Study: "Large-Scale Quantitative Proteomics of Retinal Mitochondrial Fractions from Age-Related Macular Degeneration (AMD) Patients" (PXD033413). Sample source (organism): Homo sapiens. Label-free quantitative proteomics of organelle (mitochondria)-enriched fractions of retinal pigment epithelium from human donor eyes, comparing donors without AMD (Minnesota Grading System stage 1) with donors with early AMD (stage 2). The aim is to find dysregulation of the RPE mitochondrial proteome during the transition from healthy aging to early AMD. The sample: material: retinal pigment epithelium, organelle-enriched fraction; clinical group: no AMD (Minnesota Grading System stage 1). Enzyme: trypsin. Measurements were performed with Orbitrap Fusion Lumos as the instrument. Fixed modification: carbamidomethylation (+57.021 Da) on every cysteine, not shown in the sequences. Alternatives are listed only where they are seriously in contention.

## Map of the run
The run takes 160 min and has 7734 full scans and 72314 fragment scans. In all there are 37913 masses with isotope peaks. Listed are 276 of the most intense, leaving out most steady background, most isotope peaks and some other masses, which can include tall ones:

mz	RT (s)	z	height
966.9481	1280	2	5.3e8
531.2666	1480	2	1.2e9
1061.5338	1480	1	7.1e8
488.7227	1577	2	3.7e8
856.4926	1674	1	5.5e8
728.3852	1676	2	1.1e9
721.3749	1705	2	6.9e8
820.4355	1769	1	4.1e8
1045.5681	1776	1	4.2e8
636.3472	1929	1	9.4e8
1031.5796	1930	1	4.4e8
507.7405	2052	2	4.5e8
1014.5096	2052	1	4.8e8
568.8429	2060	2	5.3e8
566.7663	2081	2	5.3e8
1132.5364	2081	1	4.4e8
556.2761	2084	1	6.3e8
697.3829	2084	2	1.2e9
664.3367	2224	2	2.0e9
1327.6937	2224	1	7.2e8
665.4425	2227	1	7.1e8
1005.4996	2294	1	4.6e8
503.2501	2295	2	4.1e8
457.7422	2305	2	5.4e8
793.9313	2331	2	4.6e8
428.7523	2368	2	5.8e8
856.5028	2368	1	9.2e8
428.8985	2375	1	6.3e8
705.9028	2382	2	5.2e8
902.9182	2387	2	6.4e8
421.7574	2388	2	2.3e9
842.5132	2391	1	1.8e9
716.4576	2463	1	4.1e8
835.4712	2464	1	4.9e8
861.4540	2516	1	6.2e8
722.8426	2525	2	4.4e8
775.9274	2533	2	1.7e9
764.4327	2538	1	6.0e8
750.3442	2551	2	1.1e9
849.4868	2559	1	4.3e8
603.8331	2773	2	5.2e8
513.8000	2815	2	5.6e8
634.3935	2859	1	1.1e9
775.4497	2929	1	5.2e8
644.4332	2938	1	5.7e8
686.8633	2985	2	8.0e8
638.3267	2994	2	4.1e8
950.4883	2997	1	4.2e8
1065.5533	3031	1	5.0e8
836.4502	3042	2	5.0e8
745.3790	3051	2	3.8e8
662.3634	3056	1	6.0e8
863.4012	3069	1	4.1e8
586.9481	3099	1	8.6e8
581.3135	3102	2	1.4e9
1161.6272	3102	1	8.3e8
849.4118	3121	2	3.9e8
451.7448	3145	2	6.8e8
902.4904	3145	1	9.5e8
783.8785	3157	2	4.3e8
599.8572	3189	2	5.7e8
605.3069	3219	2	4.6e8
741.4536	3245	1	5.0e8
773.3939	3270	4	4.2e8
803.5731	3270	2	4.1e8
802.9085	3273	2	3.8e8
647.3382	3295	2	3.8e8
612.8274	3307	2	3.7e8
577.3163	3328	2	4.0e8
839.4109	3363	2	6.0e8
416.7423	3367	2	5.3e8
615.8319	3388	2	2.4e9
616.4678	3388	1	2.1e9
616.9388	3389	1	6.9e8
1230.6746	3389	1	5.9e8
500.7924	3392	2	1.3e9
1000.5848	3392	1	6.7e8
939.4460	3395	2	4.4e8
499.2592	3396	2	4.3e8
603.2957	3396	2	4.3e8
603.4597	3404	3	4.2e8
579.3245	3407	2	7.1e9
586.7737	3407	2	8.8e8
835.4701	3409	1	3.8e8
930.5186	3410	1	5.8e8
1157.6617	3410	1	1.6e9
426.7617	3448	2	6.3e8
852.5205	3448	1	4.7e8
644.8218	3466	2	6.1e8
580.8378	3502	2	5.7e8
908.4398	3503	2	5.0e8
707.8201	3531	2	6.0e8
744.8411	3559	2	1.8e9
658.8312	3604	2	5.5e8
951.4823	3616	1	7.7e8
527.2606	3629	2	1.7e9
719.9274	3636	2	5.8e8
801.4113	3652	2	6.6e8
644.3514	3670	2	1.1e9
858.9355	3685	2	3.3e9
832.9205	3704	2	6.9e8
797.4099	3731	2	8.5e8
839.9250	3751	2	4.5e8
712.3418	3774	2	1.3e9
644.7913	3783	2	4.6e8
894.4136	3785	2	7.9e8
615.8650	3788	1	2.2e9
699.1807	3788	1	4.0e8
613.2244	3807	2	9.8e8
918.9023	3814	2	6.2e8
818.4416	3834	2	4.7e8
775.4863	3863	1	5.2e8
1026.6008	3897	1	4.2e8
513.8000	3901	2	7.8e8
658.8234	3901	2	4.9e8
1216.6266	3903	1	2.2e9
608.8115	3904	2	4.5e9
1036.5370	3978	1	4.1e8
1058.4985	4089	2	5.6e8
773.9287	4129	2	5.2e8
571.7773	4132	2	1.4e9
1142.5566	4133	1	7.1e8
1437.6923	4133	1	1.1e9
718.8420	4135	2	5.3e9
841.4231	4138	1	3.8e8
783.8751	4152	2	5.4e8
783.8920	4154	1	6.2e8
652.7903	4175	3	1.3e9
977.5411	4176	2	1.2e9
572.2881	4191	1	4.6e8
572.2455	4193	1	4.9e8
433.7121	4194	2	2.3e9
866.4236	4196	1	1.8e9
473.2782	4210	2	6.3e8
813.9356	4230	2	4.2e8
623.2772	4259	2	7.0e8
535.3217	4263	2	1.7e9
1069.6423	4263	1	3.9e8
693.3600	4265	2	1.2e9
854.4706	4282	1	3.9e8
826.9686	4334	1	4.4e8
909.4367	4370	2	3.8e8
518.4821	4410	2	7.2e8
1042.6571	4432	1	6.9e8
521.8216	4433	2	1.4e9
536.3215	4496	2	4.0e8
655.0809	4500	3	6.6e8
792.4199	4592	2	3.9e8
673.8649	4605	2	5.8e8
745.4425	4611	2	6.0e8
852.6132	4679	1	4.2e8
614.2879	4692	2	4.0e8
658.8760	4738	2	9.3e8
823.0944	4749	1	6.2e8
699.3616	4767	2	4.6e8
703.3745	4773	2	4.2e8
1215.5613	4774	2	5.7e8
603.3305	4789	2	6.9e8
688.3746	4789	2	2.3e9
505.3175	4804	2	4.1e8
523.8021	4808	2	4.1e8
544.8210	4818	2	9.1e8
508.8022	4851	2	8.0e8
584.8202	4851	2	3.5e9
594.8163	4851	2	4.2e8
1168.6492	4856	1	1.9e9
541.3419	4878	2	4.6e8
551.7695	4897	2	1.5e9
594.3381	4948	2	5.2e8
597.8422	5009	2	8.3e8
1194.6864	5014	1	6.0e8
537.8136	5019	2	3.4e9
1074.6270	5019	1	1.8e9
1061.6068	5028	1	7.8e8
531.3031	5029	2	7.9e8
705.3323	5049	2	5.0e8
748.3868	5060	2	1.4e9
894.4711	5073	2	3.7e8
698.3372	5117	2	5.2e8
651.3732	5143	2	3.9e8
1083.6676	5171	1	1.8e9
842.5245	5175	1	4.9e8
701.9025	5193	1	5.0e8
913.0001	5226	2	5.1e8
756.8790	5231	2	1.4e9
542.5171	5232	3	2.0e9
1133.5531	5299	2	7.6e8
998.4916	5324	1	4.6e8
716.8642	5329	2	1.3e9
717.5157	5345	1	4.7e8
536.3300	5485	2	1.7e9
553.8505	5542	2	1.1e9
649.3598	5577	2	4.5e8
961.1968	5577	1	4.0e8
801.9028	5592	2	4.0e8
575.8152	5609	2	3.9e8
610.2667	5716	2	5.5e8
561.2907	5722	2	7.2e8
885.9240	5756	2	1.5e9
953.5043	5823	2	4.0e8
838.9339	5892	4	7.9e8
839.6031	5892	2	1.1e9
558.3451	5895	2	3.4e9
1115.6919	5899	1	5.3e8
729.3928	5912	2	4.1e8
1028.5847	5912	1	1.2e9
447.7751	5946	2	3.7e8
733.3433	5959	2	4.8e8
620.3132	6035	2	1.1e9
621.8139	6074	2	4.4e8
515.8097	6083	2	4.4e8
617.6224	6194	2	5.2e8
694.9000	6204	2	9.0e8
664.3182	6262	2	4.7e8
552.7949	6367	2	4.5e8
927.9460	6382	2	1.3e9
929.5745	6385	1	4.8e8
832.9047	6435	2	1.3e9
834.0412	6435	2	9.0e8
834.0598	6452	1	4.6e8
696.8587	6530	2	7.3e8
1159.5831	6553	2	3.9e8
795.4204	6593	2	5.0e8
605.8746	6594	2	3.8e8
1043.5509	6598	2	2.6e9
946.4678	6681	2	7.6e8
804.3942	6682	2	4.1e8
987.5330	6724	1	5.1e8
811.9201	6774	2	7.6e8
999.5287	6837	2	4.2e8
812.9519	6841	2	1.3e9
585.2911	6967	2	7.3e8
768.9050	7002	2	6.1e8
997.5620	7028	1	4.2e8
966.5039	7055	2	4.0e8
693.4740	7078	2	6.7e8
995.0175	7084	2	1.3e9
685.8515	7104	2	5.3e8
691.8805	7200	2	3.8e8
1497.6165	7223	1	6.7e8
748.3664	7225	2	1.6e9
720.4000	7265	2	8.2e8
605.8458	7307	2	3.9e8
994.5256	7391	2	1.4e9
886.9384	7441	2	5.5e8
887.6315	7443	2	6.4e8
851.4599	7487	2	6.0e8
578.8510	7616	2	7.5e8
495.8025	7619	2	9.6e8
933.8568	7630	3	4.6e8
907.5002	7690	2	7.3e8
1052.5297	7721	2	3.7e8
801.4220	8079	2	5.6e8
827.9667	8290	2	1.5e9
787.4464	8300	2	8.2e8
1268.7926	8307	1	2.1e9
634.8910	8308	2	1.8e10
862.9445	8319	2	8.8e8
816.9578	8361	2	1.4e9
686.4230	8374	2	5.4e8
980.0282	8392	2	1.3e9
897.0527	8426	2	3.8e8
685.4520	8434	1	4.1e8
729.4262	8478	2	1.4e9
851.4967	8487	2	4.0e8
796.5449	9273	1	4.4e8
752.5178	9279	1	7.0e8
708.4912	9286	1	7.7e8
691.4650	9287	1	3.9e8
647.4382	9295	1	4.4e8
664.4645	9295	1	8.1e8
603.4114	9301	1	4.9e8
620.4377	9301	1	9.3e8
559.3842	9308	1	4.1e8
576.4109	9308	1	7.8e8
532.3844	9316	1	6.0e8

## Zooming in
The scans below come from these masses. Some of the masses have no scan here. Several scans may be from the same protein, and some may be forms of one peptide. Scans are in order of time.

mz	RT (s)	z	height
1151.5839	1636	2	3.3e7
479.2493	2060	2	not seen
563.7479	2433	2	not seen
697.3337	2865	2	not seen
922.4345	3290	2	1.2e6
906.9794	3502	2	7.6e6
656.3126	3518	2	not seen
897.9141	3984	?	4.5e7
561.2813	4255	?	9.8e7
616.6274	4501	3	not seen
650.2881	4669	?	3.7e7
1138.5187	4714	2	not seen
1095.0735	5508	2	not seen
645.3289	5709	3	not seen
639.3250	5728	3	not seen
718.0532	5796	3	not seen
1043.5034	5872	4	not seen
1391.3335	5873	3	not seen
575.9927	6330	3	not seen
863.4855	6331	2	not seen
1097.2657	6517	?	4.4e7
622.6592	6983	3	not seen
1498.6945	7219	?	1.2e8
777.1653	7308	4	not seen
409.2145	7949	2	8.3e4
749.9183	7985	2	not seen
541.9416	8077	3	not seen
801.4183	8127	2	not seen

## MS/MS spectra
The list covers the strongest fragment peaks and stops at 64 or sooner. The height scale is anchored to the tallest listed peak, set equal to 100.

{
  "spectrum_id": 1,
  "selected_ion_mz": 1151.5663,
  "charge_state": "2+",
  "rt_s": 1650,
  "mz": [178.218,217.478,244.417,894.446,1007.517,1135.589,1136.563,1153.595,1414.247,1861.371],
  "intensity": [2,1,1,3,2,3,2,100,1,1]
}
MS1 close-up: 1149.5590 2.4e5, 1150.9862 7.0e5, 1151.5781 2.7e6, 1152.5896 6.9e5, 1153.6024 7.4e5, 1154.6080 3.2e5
Peak assignments: [(1153.595, "y9+"), (1135.589, "y9-H2O+"), (1136.563, "y9-NH3+")]
Peptide call: QEDLVNTSVYNILHEEDRK
Certainty: 60%
Protein: Nuclear receptor coactivator 3 (NCOA3, Q9Y6Q9), if the peptide is right

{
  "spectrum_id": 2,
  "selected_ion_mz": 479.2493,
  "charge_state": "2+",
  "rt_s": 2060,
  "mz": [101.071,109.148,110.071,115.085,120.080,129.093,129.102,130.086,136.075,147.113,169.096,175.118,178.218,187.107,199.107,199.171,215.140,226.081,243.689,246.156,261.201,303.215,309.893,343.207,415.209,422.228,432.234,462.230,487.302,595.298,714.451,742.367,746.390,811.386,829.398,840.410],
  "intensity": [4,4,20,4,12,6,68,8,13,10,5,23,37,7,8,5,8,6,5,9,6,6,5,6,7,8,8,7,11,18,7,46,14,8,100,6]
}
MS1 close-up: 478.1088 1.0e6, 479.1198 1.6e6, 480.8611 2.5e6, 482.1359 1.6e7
Peak assignments: [(175.118, "y1+ +R"), (246.156, "y2+ +A"), (432.234, "y3+ +W"), (595.298, "y4+ +Y"), (742.367, "y5+ +F"), (829.398, "y6+ +S"), (811.386, "y6-H2O+"), (199.107, "b2-NH3+"), (120.080, "immonium F"), (136.075, "immonium Y")]
Peptide call: KSFYWAR
Certainty: 99%
Protein: Squalene monooxygenase (SQLE, Q14534)

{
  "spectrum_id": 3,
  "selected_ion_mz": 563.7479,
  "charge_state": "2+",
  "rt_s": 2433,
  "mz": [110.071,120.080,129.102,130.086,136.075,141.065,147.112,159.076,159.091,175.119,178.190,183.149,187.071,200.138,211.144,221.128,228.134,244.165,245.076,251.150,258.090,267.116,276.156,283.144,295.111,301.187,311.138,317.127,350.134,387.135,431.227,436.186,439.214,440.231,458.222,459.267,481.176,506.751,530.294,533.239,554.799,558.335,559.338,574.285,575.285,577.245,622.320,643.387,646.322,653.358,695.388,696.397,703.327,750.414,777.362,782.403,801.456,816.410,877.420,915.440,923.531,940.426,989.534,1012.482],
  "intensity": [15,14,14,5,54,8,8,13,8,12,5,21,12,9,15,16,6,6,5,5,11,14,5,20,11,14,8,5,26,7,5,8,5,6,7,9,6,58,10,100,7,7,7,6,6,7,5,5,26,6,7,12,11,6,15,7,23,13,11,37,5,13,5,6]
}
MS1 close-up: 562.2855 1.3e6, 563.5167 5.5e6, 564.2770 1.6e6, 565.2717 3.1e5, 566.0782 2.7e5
Peak assignments: [(147.112, "y1+ +K"), (276.156, "y2+ +E"), (436.186, "y3+ +C"), (533.239, "y4+ +P"), (646.322, "y5+ +I"), (777.362, "y6+ +M"), (940.426, "y7+ +Y"), (187.071, "b2+ +GE"), (350.134, "b3+ +Y"), (481.176, "b4+ +M"), (129.102, "y1-H2O+"), (130.086, "y1-NH3+"), (159.076, "a2+"), (387.135, "int PCE"), (136.075, "immonium Y")]
Peptide call: GEYMIPCEK
Certainty: 99%
Protein: Cathepsin D (CTSD, P07339)

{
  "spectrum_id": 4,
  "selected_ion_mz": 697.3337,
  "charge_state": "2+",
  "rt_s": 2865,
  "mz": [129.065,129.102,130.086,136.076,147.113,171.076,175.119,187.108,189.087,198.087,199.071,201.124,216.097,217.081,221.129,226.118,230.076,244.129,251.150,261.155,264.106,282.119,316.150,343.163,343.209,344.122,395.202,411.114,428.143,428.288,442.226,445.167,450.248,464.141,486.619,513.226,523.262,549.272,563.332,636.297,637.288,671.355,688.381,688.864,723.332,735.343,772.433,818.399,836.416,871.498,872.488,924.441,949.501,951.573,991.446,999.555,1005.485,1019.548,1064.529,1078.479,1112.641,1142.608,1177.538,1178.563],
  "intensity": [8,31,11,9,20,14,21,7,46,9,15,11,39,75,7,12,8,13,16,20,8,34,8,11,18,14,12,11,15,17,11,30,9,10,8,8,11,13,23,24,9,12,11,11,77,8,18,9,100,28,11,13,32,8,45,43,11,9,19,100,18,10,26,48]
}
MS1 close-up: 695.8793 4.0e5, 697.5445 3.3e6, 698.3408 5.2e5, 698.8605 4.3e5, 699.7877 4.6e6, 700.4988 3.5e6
Peak assignments: [(147.113, "y1+ +K"), (549.272, "y4+ +CEI"), (636.297, "y5+ +S"), (723.332, "y6+ +S"), (836.416, "y7+ +L"), (949.501, "y8+ +I"), (1064.529, "y9+ +D"), (1178.563, "y10+ +N"), (216.097, "b2+ +TN"), (445.167, "b4+ +ND"), (129.102, "y1-H2O+"), (130.086, "y1-NH3+"), (818.399, "y7-H2O+"), (198.087, "b2-H2O+"), (199.071, "b2-NH3+"), (428.143, "b4-NH3+"), (343.163, "int NDI"), (344.122, "int NND"), (464.141, "int SSCE")]
Peptide call: TNNDILSSCEIK
Certainty: 99%
Protein: Syntaxin-binding protein 4 (STXBP4, Q6ZWJ1)

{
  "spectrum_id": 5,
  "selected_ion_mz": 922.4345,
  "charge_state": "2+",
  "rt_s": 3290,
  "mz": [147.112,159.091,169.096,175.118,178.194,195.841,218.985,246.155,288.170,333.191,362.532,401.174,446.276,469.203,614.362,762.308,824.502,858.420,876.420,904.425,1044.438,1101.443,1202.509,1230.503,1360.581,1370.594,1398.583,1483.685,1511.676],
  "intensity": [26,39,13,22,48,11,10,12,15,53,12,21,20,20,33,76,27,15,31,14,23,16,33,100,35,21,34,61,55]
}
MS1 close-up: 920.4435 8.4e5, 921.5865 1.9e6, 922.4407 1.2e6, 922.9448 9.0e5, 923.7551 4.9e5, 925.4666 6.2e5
Peak assignments: [(147.112, "y1+ +K"), (333.191, "y2+ +W"), (446.276, "y3+ +L"), (614.362, "y5+ +PA"), (401.174, "b3+ +RED"), (762.308, "b6+ +MTE"), (1044.438, "b10+"), (1101.443, "b11+ +G"), (1230.503, "b12+ +E"), (1398.583, "b14+ +PA"), (1511.676, "b15+ +L"), (1202.509, "a12+"), (1370.594, "a14+"), (1483.685, "a15+"), (169.096, "int PA"), (469.203, "int PGGAGE"), (159.091, "immonium W")]
Peptide call: REDMTEPGGAGEPALWK
Certainty: 99%
Protein: Tudor and KH domain-containing protein (TDRKH, Q9Y2W6)

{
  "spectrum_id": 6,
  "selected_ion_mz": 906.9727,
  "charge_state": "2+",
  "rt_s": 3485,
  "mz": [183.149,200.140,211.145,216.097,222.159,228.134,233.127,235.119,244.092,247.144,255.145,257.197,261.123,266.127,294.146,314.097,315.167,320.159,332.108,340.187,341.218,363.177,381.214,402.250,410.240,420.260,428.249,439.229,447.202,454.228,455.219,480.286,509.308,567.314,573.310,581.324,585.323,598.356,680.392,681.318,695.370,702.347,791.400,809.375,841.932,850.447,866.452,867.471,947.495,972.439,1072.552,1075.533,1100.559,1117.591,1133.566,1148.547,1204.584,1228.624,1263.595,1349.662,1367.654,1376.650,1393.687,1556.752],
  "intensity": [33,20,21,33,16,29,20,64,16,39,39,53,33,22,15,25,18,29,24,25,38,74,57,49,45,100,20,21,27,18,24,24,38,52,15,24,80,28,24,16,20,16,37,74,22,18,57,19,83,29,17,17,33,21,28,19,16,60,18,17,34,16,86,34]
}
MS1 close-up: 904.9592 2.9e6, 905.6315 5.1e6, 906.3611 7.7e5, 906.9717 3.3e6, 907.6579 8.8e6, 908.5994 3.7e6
Peak assignments: [(585.323, "y5+"), (850.447, "y7+ +HQ"), (947.495, "y8+ +P"), (1133.566, "y9+ +W"), (1393.687, "y11+ +PY"), (1556.752, "y12+ +Y"), (257.197, "b2+ +KK"), (420.260, "b3+ +Y"), (866.452, "b6+ +PYW"), (1100.559, "b8+ +PH"), (1228.624, "b9+ +Q"), (228.134, "y2-H2O+"), (567.314, "y5-H2O+"), (695.370, "y6-H2O+"), (1376.650, "y11-NH3+"), (402.250, "b3-H2O+"), (340.187, "int PIE"), (363.177, "int PHQ"), (447.202, "int PYW"), (454.228, "int PIEN"), (573.310, "int PHQPI"), (681.318, "int PYWPH"), (809.375, "int PYWPHQ")]
Peptide call: KKYPYWPHQPIENL
Certainty: 99%
Protein: ATP synthase peripheral stalk subunit d, mitochondrial (ATP5PD, O75947)

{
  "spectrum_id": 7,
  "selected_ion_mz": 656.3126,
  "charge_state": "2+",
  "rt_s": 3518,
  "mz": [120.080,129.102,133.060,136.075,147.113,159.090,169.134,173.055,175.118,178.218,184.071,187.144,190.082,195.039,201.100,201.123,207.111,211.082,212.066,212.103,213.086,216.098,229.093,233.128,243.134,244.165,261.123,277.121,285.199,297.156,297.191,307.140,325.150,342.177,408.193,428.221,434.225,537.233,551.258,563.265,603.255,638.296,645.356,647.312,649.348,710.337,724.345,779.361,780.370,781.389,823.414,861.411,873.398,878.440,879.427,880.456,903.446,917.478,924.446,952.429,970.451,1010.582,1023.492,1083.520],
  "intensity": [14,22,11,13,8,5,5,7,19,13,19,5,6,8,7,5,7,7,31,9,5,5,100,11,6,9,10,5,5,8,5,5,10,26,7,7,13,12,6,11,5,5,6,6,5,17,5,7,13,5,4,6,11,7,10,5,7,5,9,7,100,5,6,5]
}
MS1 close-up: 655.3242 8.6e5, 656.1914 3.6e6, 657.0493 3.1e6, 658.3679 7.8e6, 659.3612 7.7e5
Peak assignments: [(147.113, "y1+ +K"), (434.225, "y4+ +TS(+27.99)A"), (563.265, "y5+ +E"), (710.337, "y6+ +F"), (873.398, "y7+ +Y"), (970.451, "y8+ +P"), (229.093, "b2+ +NN"), (342.177, "b3+ +I"), (129.102, "y1-H2O+"), (201.123, "y2-NH3+"), (211.082, "b2-H2O+"), (212.066, "b2-NH3+"), (325.150, "b3-NH3+"), (201.100, "a2+"), (647.312, "precursor-H2O++"), (233.128, "int PY-CO"), (261.123, "int PY"), (408.193, "int PYF"), (537.233, "int PYFE"), (120.080, "immonium F"), (136.075, "immonium Y")]
Peptide call: NNIPYFETS(+27.99)AK
Certainty: 65%
Runners-up: NNIPYFET(+27.99)SAK, 25%
The peaks do not settle the modification site.
Protein: Ras-related protein Rab-7a (RAB7A, P51149)

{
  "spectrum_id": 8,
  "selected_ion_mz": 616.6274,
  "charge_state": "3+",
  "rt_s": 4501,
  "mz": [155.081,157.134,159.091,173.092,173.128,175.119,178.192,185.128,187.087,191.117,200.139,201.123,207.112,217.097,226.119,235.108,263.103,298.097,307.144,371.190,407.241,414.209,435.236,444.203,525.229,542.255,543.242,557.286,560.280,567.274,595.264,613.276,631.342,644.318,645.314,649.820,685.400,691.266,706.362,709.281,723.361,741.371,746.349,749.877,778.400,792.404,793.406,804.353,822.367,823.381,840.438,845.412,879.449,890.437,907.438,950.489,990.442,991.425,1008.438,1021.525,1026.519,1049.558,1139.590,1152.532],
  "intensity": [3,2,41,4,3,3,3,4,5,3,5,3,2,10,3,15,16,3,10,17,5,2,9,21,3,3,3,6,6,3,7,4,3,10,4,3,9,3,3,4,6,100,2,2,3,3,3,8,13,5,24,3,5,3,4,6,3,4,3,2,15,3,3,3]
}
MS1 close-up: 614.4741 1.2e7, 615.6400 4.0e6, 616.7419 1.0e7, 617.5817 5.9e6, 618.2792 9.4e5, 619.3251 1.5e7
Peak assignments: [(307.144, "y2+ +CK"), (444.203, "y3+ +H"), (557.286, "y4+ +I"), (644.318, "y5+ +S"), (741.371, "y6+ +P"), (371.190, "y6++"), (840.438, "y7+ +V"), (1026.519, "y8+ +W"), (263.103, "b2+ +FD"), (709.281, "b7+"), (822.367, "b8+ +L"), (1008.438, "b9+ +W"), (723.361, "y6-H2O+"), (691.266, "b7-H2O+"), (804.353, "b8-H2O+"), (235.108, "a2+"), (173.128, "int SI-CO"), (201.123, "int SI"), (298.097, "int HC"), (435.236, "int PSIH"), (595.264, "int PSIHC"), (159.091, "immonium W")]
Peptide call: FDTGSSNLWVPSIHCK
Certainty: 99%
Protein: Cathepsin D (CTSD, P07339)

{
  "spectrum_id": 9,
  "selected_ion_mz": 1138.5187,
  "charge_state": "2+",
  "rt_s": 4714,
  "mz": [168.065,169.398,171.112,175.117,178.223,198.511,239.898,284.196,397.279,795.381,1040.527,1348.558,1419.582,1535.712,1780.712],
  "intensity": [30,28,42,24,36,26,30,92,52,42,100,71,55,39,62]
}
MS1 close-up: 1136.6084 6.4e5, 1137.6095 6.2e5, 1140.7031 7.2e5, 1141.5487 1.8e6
Peak assignments: [(1348.558, "y12+"), (1419.582, "y13+ +A"), (171.112, "b2+ +VA"), (284.196, "b3+ +I"), (397.279, "b4+ +L")]
Peptide call: VAILVDDMADTCGTICHAADK
Certainty: 90%
Protein: Ribose-phosphate pyrophosphokinase 1 (PRPS1, P60891) (or a close relative)

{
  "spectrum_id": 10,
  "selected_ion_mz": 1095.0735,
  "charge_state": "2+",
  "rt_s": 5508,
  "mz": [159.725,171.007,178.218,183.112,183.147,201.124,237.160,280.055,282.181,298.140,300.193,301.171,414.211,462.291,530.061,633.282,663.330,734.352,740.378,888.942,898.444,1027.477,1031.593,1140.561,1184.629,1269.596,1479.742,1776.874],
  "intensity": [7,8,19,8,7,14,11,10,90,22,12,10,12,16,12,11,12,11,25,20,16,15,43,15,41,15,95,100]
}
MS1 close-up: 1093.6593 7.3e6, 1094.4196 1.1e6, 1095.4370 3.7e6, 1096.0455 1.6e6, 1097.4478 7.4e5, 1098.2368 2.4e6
Peak assignments: [(740.378, "y6+"), (898.444, "y8+ +AS"), (1027.477, "y9+ +E"), (1140.561, "y10+ +I"), (1269.596, "y11+ +E"), (1479.742, "y13+ +PI"), (1776.874, "y16+ +PAE"), (888.942, "y16++"), (201.124, "b2+ +VT"), (300.193, "b3+ +V"), (183.112, "b2-H2O+"), (282.181, "b3-H2O+"), (1031.593, "b10-H2O+"), (298.140, "int PAE")]
Peptide call: VTVLPAEPIEIEASHADIER
Certainty: 90%
Protein: Ras association domain-containing protein 8 (RASSF8, Q8NHQ8)

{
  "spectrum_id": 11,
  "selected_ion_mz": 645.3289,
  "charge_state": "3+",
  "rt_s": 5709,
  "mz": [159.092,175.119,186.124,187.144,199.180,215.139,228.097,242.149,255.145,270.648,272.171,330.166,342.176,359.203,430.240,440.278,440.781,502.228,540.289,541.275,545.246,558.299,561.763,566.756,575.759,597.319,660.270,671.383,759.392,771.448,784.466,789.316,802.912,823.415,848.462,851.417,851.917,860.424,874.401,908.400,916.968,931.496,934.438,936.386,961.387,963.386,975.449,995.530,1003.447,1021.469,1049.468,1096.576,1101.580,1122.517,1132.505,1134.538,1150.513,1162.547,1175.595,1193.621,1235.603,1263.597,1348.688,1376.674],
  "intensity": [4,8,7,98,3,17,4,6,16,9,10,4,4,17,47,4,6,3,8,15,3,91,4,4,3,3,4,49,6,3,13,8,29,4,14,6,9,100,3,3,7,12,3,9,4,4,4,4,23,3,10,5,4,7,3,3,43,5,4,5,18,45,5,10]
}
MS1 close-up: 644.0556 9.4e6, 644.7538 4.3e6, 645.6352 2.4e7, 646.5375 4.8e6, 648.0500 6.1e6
Peak assignments: [(175.119, "y1+ +R"), (272.171, "y2+ +P"), (359.203, "y3+ +S"), (430.240, "y4+ +A"), (558.299, "y5+ +Q"), (671.383, "y6+ +I"), (784.466, "y7+ +L"), (1175.595, "y10+ +DEF"), (802.912, "y13++ +SWR"), (860.424, "y14++ +D"), (916.968, "y15++ +L"), (215.139, "b2+ +TL"), (330.166, "b3+ +D"), (874.401, "b7+"), (1003.447, "b8+ +E"), (502.228, "b8++"), (1150.513, "b9+ +F"), (575.759, "b9++"), (1263.597, "b10+ +L"), (1376.674, "b11+ +I"), (255.145, "y2-NH3+"), (342.176, "y3-NH3+"), (540.289, "y5-H2O+"), (541.275, "y5-NH3+"), (270.648, "y5-H2O++"), (851.417, "y14-H2O++"), (851.917, "y14-NH3++"), (1132.505, "b9-H2O+"), (566.756, "b9-H2O++"), (187.144, "a2+"), (975.449, "a8+"), (1122.517, "a9+"), (1235.603, "a10+"), (1348.688, "a11+"), (242.149, "int IQ"), (545.246, "int DSWR"), (159.092, "immonium W")]
Peptide call: TLDSWRDEFLIQASPR
Certainty: 99%
Protein: Ras-related protein Rab-7a (RAB7A, P51149)

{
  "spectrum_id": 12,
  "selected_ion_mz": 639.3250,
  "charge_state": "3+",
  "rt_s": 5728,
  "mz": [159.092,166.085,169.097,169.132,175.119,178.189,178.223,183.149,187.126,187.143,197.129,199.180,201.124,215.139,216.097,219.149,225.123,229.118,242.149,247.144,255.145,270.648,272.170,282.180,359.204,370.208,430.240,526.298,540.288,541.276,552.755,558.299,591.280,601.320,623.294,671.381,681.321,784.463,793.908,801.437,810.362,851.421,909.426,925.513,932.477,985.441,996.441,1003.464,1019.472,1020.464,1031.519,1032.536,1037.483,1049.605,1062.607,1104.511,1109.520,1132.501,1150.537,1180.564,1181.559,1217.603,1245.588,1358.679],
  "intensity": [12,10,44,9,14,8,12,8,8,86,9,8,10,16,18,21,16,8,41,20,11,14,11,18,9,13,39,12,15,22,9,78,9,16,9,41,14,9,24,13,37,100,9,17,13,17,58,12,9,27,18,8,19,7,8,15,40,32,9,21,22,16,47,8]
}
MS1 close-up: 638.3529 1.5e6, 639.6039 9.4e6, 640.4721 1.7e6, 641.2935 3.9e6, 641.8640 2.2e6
Compared with scan 11, this peptide measures about 18.01 Da lighter. Shared peaks include scan 11's b2+, y1+, y2+, y3+, y4+, y5+, y6+ and y7+. Moved by the same mass, divided by the ion's charge: scan 11's b8+ to 985.441, b9+ to 1132.501, b10+ to 1245.588, b11+ to 1358.679, y13++ to 793.908.
Peak assignments: [(175.119, "y1+ +R"), (272.170, "y2+ +P"), (359.204, "y3+ +S"), (430.240, "y4+ +A"), (558.299, "y5+ +Q"), (671.381, "y6+ +I"), (784.463, "y7+ +L"), (793.908, "y13++"), (851.421, "y14++ +D"), (215.139, "b2+ +TL"), (985.441, "b8+"), (1132.501, "b9+ +F"), (1245.588, "b10+ +L"), (623.294, "b10++"), (1358.679, "b11+ +I"), (255.145, "y2-NH3+"), (540.288, "y5-H2O+"), (541.276, "y5-NH3+"), (270.648, "y5-H2O++"), (197.129, "b2-H2O+"), (187.143, "a2+"), (1104.511, "a9+"), (201.124, "int LD-CO"), (229.118, "int LD"), (242.149, "int IQ"), (159.092, "immonium W")]
Peptide call: TLDSWRD(-18.01)EFLIQASPR
Certainty: 60%
Runners-up: TLDS(-18.01)WRDEFLIQASPR, 20%; TLDSWRDE(-18.01)FLIQASPR, 5%
The peaks do not settle the modification site.
Protein: Ras-related protein Rab-7a (RAB7A, P51149)

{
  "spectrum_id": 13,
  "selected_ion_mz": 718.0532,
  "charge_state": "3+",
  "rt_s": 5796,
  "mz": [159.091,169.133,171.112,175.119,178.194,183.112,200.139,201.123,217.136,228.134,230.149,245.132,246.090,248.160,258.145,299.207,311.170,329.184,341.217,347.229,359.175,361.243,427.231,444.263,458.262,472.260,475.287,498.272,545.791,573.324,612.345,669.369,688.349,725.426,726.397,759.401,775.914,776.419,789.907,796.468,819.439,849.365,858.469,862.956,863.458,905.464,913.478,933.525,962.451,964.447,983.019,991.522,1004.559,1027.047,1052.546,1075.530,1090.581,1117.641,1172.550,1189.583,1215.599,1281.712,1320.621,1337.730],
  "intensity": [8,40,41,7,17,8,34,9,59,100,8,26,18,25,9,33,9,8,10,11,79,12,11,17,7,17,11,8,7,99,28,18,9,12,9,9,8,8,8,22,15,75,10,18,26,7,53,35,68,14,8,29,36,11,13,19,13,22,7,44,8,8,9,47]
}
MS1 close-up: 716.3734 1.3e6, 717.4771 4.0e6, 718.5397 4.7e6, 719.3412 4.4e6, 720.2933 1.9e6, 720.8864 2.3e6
Peak assignments: [(175.119, "y1+ +R"), (472.260, "y8++"), (1090.581, "y9+ +F"), (545.791, "y9++"), (991.522, "y18++"), (1027.047, "y19++ +A"), (171.112, "b2+ +VA"), (341.217, "b4+ +AV"), (983.019, "y18-NH3++")]
Peptide call: VAAVNVHGTRGFTAPSKHFR
Certainty: 90%
Protein: Anosmin-1 (ANOS1, P23352)

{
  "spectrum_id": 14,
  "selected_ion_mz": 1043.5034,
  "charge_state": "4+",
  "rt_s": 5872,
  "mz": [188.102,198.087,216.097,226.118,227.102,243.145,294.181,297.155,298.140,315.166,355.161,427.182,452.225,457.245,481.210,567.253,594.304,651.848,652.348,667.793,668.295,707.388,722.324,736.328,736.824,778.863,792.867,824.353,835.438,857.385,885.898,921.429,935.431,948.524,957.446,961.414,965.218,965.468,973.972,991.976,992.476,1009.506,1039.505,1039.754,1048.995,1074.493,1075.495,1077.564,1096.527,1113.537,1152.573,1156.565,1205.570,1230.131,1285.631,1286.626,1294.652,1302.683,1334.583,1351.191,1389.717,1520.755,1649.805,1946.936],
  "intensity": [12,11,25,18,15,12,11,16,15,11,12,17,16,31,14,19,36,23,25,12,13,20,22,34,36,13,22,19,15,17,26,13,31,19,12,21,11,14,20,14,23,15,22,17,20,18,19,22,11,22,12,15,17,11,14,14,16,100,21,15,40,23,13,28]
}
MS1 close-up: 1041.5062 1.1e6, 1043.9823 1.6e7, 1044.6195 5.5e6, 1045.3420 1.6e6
Peak assignments: [(294.181, "y2+ +FK"), (457.245, "y3+ +Y"), (594.304, "y4+ +H"), (707.388, "y5+ +L"), (835.438, "y6+ +Q"), (948.524, "y7+ +L"), (1077.564, "y8+ +E"), (1302.683, "y10+ +PQ"), (651.848, "y10++"), (1389.717, "y11+ +S"), (1520.755, "y12+ +M"), (1649.805, "y13+ +E"), (1946.936, "y16+ +PEA"), (973.972, "y16++"), (216.097, "b2+ +NT"), (315.166, "b3+ +V"), (452.225, "b4+ +H"), (567.253, "b5+ +D"), (824.353, "b7+ +QE"), (961.414, "b8+ +H"), (481.210, "b8++"), (1074.493, "b9+ +I"), (1334.583, "b11+ +ME"), (667.793, "b11++"), (736.328, "b12++ +H"), (792.867, "b13++ +L"), (857.385, "b14++ +E"), (885.898, "b15++ +G"), (935.431, "b16++ +V"), (991.976, "b17++ +I"), (1048.995, "b18++ +N"), (965.468, "y16-NH3++"), (1285.631, "y22-NH3++"), (198.087, "b2-H2O+"), (297.155, "b3-H2O+"), (298.140, "b3-NH3+"), (1152.573, "b20-H2O++"), (188.102, "a2+"), (226.118, "int PQ"), (227.102, "int PE"), (243.145, "int NK"), (355.161, "int PQE"), (427.182, "int PEAE"), (652.348, "y10++ iso1"), (668.295, "b11++ iso1"), (736.824, "b12++ iso1"), (992.476, "b17++ iso1"), (1075.495, "b9+ iso1")]
Peptide call: NTVHDQEHIMEHLEGVINKPEAEMSPQELQLHYFK
Certainty: 99%
Protein: Multiple coagulation factor deficiency protein 2 (MCFD2, Q8NI22)

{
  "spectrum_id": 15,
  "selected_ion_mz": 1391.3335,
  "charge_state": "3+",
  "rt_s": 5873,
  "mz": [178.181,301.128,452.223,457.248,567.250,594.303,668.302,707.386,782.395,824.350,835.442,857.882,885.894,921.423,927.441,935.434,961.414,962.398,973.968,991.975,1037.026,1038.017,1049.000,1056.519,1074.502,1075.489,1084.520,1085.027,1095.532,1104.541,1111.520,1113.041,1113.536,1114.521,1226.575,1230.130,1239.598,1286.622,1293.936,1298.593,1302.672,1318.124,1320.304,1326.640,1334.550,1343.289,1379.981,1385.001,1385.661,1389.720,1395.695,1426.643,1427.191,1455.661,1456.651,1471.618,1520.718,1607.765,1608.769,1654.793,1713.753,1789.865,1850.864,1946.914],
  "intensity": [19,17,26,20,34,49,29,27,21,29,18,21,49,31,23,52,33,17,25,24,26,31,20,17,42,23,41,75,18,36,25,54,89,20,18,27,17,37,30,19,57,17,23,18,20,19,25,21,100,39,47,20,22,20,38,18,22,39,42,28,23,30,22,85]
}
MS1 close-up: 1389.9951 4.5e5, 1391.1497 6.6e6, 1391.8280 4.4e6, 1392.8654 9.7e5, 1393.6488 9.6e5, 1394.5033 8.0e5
Relative to scan 14, the neutral mass is about 0.99 Da heavier. The peaks in common include scan 14's y3+, y4+, y5+, y6+, y10+, y11+, y16+ and y16++.
Peak assignments: [(457.248, "y3+ +YFK"), (594.303, "y4+ +H"), (707.386, "y5+ +L"), (835.442, "y6+ +Q"), (1302.672, "y10+"), (1389.720, "y11+ +S"), (1946.914, "y16+"), (973.968, "y16++"), (1038.017, "y17++ +K"), (1095.532, "y18++ +N(+0.98)"), (1230.130, "y21++ +GVI"), (452.223, "b4+"), (567.250, "b5+ +D"), (824.350, "b7+ +QE"), (961.414, "b8+ +H"), (1074.502, "b9+ +I"), (1471.618, "b12+ +MEH"), (1713.753, "b14+ +LE"), (885.894, "b15++ +G"), (935.434, "b16++ +V"), (991.975, "b17++ +I"), (1113.536, "b19++ +N(+0.98)K"), (1226.575, "b21++ +PE"), (1326.640, "b23++ +AE"), (1789.865, "b31++"), (1104.541, "b19-H2O++"), (1318.124, "b23-NH3++"), (1426.643, "b25-H2O++"), (1385.661, "precursor-NH3+++"), (301.128, "int HY")]
Peptide call: NTVHDQEHIMEHLEGVIN(+0.98)KPEAEMSPQELQLHYFK
Certainty: 55%
Runners-up: NTVHDQEHIMEHLEGVINKPEAEMSPQELQLHYFK via the M+1 peak, 35%
The 1 Da shift has two readings: isotope or deamidation.
Protein: Multiple coagulation factor deficiency protein 2 (MCFD2, Q8NI22)

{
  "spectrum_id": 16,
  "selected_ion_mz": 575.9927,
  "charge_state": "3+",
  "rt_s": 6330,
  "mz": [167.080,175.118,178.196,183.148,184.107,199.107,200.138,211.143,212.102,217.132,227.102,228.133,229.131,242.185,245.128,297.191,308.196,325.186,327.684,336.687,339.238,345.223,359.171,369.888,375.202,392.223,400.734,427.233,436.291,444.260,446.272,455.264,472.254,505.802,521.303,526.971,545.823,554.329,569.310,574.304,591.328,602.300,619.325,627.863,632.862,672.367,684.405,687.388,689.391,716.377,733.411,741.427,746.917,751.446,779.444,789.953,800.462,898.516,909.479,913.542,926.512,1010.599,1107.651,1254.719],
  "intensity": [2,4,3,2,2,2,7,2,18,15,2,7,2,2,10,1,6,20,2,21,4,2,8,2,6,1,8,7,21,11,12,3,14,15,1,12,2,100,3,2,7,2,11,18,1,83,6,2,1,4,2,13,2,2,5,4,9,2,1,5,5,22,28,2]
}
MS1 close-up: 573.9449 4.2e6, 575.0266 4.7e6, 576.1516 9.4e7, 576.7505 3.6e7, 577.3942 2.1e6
Peak assignments: [(175.118, "y1+ +R"), (345.223, "y3+ +VA"), (446.272, "y4+ +T"), (672.367, "y6+ +PE"), (336.687, "y6++"), (800.462, "y7+ +K"), (400.734, "y7++"), (913.542, "y8+ +L"), (1010.599, "y9+ +P"), (505.802, "y9++"), (1107.651, "y10+ +P"), (554.329, "y10++"), (1254.719, "y11+ +F"), (627.863, "y11++"), (684.405, "y12++ +L"), (741.427, "y13++ +N"), (789.953, "y14++ +P"), (526.971, "y14+++"), (245.128, "b2+ +FP"), (359.171, "b3+ +N"), (472.254, "b4+ +L"), (619.325, "b5+ +F"), (716.377, "b6+ +P"), (926.512, "b8+ +PL"), (229.131, "y2-NH3+"), (327.684, "y6-H2O++"), (392.223, "y7-NH3++"), (602.300, "b5-NH3+"), (909.479, "b8-NH3+"), (217.132, "a2+"), (444.260, "a4+"), (591.328, "a5+"), (898.516, "a8+"), (183.148, "int PL-CO"), (184.107, "int PN-CO"), (199.107, "int PE-CO"), (200.138, "int NL-CO"), (211.143, "int PL"), (212.102, "int PN"), (227.102, "int PE"), (228.133, "int NL"), (242.185, "int LK"), (308.196, "int PPL"), (325.186, "int PNL"), (339.238, "int PLK"), (375.202, "int NLF"), (436.291, "int PPLK"), (455.264, "int LFPP"), (569.310, "int PNLFP")]
Peptide call: FPNLFPPLKPETVAR
Certainty: 99%
Protein: Short-chain dehydrogenase/reductase 3 (DHRS3, O75911)

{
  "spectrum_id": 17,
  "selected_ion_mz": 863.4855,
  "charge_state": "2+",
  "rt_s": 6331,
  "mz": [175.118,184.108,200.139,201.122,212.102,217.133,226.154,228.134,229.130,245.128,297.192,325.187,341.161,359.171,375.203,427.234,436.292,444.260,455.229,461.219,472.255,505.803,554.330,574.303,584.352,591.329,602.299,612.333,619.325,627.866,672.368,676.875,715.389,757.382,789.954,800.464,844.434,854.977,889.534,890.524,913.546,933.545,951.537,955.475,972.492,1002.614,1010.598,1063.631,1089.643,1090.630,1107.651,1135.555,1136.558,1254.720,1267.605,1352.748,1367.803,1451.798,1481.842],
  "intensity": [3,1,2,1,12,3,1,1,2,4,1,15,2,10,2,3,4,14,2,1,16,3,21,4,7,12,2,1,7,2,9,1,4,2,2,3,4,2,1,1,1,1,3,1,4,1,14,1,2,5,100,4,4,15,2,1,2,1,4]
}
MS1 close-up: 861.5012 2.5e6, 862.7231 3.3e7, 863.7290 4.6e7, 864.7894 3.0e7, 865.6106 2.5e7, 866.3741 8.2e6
The same neutral mass as scan 16, in a different charge state and at about the same time. Recurring here: that scan's y8+, y9+, y9++, y10+, y10++, y11+, y11++ and y14++.
Peak assignments: [(175.118, "y1+ +R"), (672.368, "y6+"), (800.464, "y7+ +K"), (913.546, "y8+ +L"), (1010.598, "y9+ +P"), (505.803, "y9++"), (1107.651, "y10+ +P"), (554.330, "y10++"), (1254.720, "y11+ +F"), (627.866, "y11++"), (1367.803, "y12+ +L"), (1481.842, "y13+ +N"), (789.954, "y14++ +P"), (245.128, "b2+ +FP"), (359.171, "b3+ +N"), (472.255, "b4+ +L"), (619.325, "b5+ +F"), (229.130, "y2-NH3+"), (1089.643, "y10-H2O+"), (1090.630, "y10-NH3+"), (341.161, "b3-H2O+"), (455.229, "b4-NH3+"), (602.299, "b5-NH3+"), (217.133, "a2+"), (444.260, "a4+"), (591.329, "a5+"), (854.977, "precursor-NH3++"), (184.108, "int PN-CO"), (200.139, "int NL-CO"), (201.122, "int TV"), (212.102, "int PN"), (226.154, "int KP"), (228.134, "int NL"), (325.187, "int PNL"), (375.203, "int NLF"), (436.292, "int PPLK")]
Peptide call: FPNLFPPLKPETVAR
Certainty: 99%
Protein: Short-chain dehydrogenase/reductase 3 (DHRS3, O75911)

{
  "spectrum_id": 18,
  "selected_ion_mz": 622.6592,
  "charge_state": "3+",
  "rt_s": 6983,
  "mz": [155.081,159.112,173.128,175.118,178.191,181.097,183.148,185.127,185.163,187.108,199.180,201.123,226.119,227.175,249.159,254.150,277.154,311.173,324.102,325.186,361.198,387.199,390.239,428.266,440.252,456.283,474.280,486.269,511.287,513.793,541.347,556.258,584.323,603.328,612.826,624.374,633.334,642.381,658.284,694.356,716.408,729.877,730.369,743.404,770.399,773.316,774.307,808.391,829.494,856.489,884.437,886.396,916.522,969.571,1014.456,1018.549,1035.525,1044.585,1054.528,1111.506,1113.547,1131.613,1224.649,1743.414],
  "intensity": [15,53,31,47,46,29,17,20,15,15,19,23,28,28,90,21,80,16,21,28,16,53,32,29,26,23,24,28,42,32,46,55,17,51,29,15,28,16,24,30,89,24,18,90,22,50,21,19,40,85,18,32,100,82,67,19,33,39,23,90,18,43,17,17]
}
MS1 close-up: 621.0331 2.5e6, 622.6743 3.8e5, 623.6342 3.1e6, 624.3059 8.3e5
Peak assignments: [(658.284, "y5+"), (773.316, "y6+ +D"), (886.396, "y7+ +I"), (1014.456, "y9+ +GA"), (1111.506, "y10+ +P"), (556.258, "y10++"), (187.108, "b2+ +SV"), (642.381, "b7+"), (624.374, "b7-H2O+"), (159.112, "a2+")]
Peptide call: SVLALSAIPGAIDYCTSK
Certainty: 90%
Protein: Short-chain dehydrogenase/reductase 3 (DHRS3, O75911)

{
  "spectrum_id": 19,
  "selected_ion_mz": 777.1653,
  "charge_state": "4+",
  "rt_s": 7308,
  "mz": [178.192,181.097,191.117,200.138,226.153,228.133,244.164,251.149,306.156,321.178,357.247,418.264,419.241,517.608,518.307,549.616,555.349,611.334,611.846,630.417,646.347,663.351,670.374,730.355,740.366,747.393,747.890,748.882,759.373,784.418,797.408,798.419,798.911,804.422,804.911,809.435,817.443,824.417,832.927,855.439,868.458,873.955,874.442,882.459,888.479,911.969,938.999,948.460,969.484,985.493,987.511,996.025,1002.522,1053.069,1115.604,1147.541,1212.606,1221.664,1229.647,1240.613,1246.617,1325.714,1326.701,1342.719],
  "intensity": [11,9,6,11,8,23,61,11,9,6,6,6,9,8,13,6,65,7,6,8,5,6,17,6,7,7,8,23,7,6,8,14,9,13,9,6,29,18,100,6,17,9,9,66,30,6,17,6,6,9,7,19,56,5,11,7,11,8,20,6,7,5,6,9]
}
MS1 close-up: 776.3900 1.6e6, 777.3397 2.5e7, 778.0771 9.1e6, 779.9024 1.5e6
Peak assignments: [(244.164, "y2+ +PK"), (357.247, "y3+ +L"), (555.349, "y5+ +PT"), (670.374, "y6+ +D"), (817.443, "y7+ +F"), (888.479, "y8+ +A"), (1002.522, "y9+ +N"), (1115.604, "y10+ +L"), (1229.647, "y11+ +N"), (1342.719, "y12+ +I"), (306.156, "b3+ +APH"), (419.241, "b4+ +L"), (518.307, "b5+ +V"), (809.435, "b8+ +GPH"), (1221.664, "b12+"), (611.334, "b12++"), (747.393, "b15++ +TGN"), (517.608, "b16+++ +G"), (804.422, "b17++ +G"), (832.927, "b18++ +G"), (882.459, "b19++ +V"), (938.999, "b20++ +I"), (996.025, "b21++ +N"), (226.153, "y2-H2O+"), (985.493, "y9-NH3+"), (1325.714, "y12-NH3+"), (663.351, "y12-NH3++"), (798.419, "y16-NH3++"), (855.439, "y17-NH3++"), (824.417, "b18-NH3++"), (873.955, "b19-NH3++"), (987.511, "b21-NH3++"), (200.138, "int IN-CO"), (228.133, "int IN"), (251.149, "int HL"), (747.890, "b15++ iso1")]
Peptide call: APHLVGPHLGLETGNGGGVINLNAFDPTLPK
Certainty: 99%
Protein: Oxaloacetate tautomerase FAHD2A, mitochondrial (FAHD2A, Q96GK7) (or a close relative)

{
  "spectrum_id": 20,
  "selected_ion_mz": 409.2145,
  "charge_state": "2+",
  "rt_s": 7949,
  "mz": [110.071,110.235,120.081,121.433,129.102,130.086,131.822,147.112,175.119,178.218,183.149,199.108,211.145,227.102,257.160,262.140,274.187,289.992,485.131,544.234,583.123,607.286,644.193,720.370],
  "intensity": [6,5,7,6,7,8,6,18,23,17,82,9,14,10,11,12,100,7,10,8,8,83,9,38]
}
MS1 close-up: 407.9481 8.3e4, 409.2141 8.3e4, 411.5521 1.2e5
Peak assignments: [(175.119, "y1+ +R"), (274.187, "y2+ +V"), (607.286, "y5+ +SMD"), (720.370, "y6+ +L"), (211.145, "b2+ +PL"), (257.160, "y2-NH3+"), (183.149, "a2+")]
Peptide call: PLSMDVR
Certainty: 90%
Runners-up: PIGM(+15.99)IDR, 5%
More than one sequence is compatible with the scan.
Protein: Peroxisomal 2,4-dienoyl-CoA reductase [(3E)-enoyl-CoA-producing] (DECR2, Q9NUI1)

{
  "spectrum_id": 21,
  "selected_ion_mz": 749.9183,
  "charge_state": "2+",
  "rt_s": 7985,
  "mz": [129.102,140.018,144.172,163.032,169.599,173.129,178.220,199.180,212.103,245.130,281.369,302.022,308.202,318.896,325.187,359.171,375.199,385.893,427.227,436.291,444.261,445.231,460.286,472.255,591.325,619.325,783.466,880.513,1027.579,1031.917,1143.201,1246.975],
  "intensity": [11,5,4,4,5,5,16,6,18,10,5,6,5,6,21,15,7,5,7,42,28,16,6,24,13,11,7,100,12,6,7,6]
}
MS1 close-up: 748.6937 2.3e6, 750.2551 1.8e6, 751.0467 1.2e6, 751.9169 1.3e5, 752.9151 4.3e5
Compared with scan 16, this peptide measures about 227.13 Da lighter. Shared peaks include that scan's b2+, b3+, b4+ and b5+. Moved by the same mass: that scan's y6+ to 445.231 (y4+ here), y9+ to 783.466 (y7+ here), y10+ to 880.513 (y8+ here), y11+ to 1027.579 (y9+ here).
Peak assignments: [(445.231, "y4+"), (783.466, "y7+ +PLK"), (880.513, "y8+ +P"), (1027.579, "y9+ +F"), (245.130, "b2+ +FP"), (359.171, "b3+ +N"), (472.255, "b4+ +L"), (619.325, "b5+ +F"), (427.227, "y4-H2O+"), (444.261, "a4+"), (591.325, "a5+"), (212.103, "int PN"), (325.187, "int PNL"), (436.291, "int PPLK")]
Peptide call: FPNLFPPLKPETV
Certainty: 99%
Protein: Short-chain dehydrogenase/reductase 3 (DHRS3, O75911)

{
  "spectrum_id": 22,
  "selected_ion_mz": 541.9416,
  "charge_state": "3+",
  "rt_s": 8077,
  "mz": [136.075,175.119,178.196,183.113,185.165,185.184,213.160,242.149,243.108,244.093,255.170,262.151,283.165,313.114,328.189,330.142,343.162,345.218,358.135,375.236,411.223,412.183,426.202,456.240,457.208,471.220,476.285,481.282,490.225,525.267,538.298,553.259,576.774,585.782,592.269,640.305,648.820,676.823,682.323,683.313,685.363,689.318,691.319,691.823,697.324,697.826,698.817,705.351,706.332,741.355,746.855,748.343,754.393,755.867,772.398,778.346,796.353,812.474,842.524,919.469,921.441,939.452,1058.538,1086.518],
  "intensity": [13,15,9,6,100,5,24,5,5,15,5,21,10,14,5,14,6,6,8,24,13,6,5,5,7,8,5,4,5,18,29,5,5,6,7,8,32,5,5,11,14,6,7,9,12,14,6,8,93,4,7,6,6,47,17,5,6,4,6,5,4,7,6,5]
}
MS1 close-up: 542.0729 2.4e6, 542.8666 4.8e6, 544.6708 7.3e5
Peak assignments: -
Peptide call: unidentified

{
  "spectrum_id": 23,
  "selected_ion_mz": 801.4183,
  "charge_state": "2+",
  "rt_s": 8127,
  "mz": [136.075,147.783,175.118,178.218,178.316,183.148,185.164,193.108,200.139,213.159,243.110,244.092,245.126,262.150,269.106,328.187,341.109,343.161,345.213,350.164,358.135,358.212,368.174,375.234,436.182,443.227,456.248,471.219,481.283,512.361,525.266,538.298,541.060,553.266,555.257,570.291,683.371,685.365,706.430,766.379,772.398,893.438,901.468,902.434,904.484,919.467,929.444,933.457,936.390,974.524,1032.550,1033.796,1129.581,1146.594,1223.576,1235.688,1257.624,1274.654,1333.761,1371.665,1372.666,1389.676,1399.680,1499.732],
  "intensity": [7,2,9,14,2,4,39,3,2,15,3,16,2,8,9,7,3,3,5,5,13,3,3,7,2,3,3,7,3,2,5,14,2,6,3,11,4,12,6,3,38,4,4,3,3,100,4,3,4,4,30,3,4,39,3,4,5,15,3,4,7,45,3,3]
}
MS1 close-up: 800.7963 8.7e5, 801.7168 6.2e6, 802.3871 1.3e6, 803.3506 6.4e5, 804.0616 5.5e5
Peak assignments: [(175.118, "y1+ +R"), (262.150, "y2+ +S"), (375.234, "y3+ +L"), (538.298, "y4+ +Y"), (685.365, "y5+ +F"), (772.398, "y6+ +S"), (919.467, "y7+ +F"), (1032.550, "y8+ +I"), (1146.594, "y9+ +N"), (1274.654, "y10+ +Q"), (1389.676, "y11+ +D"), (213.159, "b2+ +LV"), (328.187, "b3+ +D"), (456.248, "b4+ +Q"), (570.291, "b5+ +N"), (683.371, "b6+ +I"), (245.126, "y2-NH3+"), (358.212, "y3-NH3+"), (902.434, "y7-NH3+"), (1257.624, "y10-NH3+"), (1371.665, "y11-H2O+"), (553.266, "b5-NH3+"), (185.164, "a2+"), (243.110, "int QN"), (244.092, "int DQ"), (343.161, "int VDQ"), (358.135, "int DQN"), (471.219, "int DQNI"), (136.075, "immonium Y")]
Peptide call: LVDQNIFSFYLSR
Certainty: 99%
Protein: Cathepsin D (CTSD, P07339)

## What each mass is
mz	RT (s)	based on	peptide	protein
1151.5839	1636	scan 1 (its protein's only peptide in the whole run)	QEDLVNTSVYNILHEEDRK (uncertain)	NCOA3, if the peptide is right (rests on one peptide)
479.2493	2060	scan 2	KSFYWAR	SQLE
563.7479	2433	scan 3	GEYMIPCEK	CTSD
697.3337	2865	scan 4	TNNDILSSCEIK	STXBP4
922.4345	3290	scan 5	REDMTEPGGAGEPALWK	TDRKH
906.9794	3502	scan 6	KKYPYWPHQPIENL	ATP5PD
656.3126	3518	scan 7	NNIPYFETS(+27.99)AK (site uncertain)	RAB7A
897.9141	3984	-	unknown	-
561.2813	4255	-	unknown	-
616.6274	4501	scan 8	FDTGSSNLWVPSIHCK	CTSD
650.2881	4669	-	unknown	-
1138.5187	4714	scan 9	VAILVDDMADTCGTICHAADK	PRPS1 (or a close relative)
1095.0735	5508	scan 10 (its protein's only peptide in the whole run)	VTVLPAEPIEIEASHADIER	RASSF8 (rests on one peptide)
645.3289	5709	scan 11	TLDSWRDEFLIQASPR	RAB7A
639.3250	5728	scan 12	TLDSWRD(-18.01)EFLIQASPR (site uncertain)	RAB7A
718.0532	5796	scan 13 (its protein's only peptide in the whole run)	VAAVNVHGTRGFTAPSKHFR	ANOS1 (rests on one peptide)
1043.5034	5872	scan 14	NTVHDQEHIMEHLEGVINKPEAEMSPQELQLHYFK	MCFD2
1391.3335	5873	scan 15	NTVHDQEHIMEHLEGVIN(+0.98)KPEAEMSPQELQLHYFK (uncertain)	MCFD2
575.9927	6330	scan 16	FPNLFPPLKPETVAR	DHRS3
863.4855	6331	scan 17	FPNLFPPLKPETVAR	DHRS3
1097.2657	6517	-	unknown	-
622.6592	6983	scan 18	SVLALSAIPGAIDYCTSK	DHRS3
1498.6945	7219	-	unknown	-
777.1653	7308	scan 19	APHLVGPHLGLETGNGGGVINLNAFDPTLPK	FAHD2A (or a close relative)
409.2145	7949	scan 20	PLSMDVR	DECR2
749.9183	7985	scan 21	FPNLFPPLKPETV	DHRS3
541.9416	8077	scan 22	unknown	-
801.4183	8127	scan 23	LVDQNIFSFYLSR	CTSD

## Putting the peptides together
- Scans 3, 8 and 23: 3 peptides of Cathepsin D (CTSD, P07339). These scans cover residues 96-111, 223-235 and 323-331 of its 412 residues.
- Scans 7, 11 and 12: 2 peptides of Ras-related protein Rab-7a (RAB7A, P51149). These scans cover residues 98-113 and 147-157 of its 207 residues.
- Scans 16, 17, 18 and 21: 3 peptides of Short-chain dehydrogenase/reductase 3 (DHRS3, O75911). These scans cover residues 175-192 and 234-248 of its 302 residues.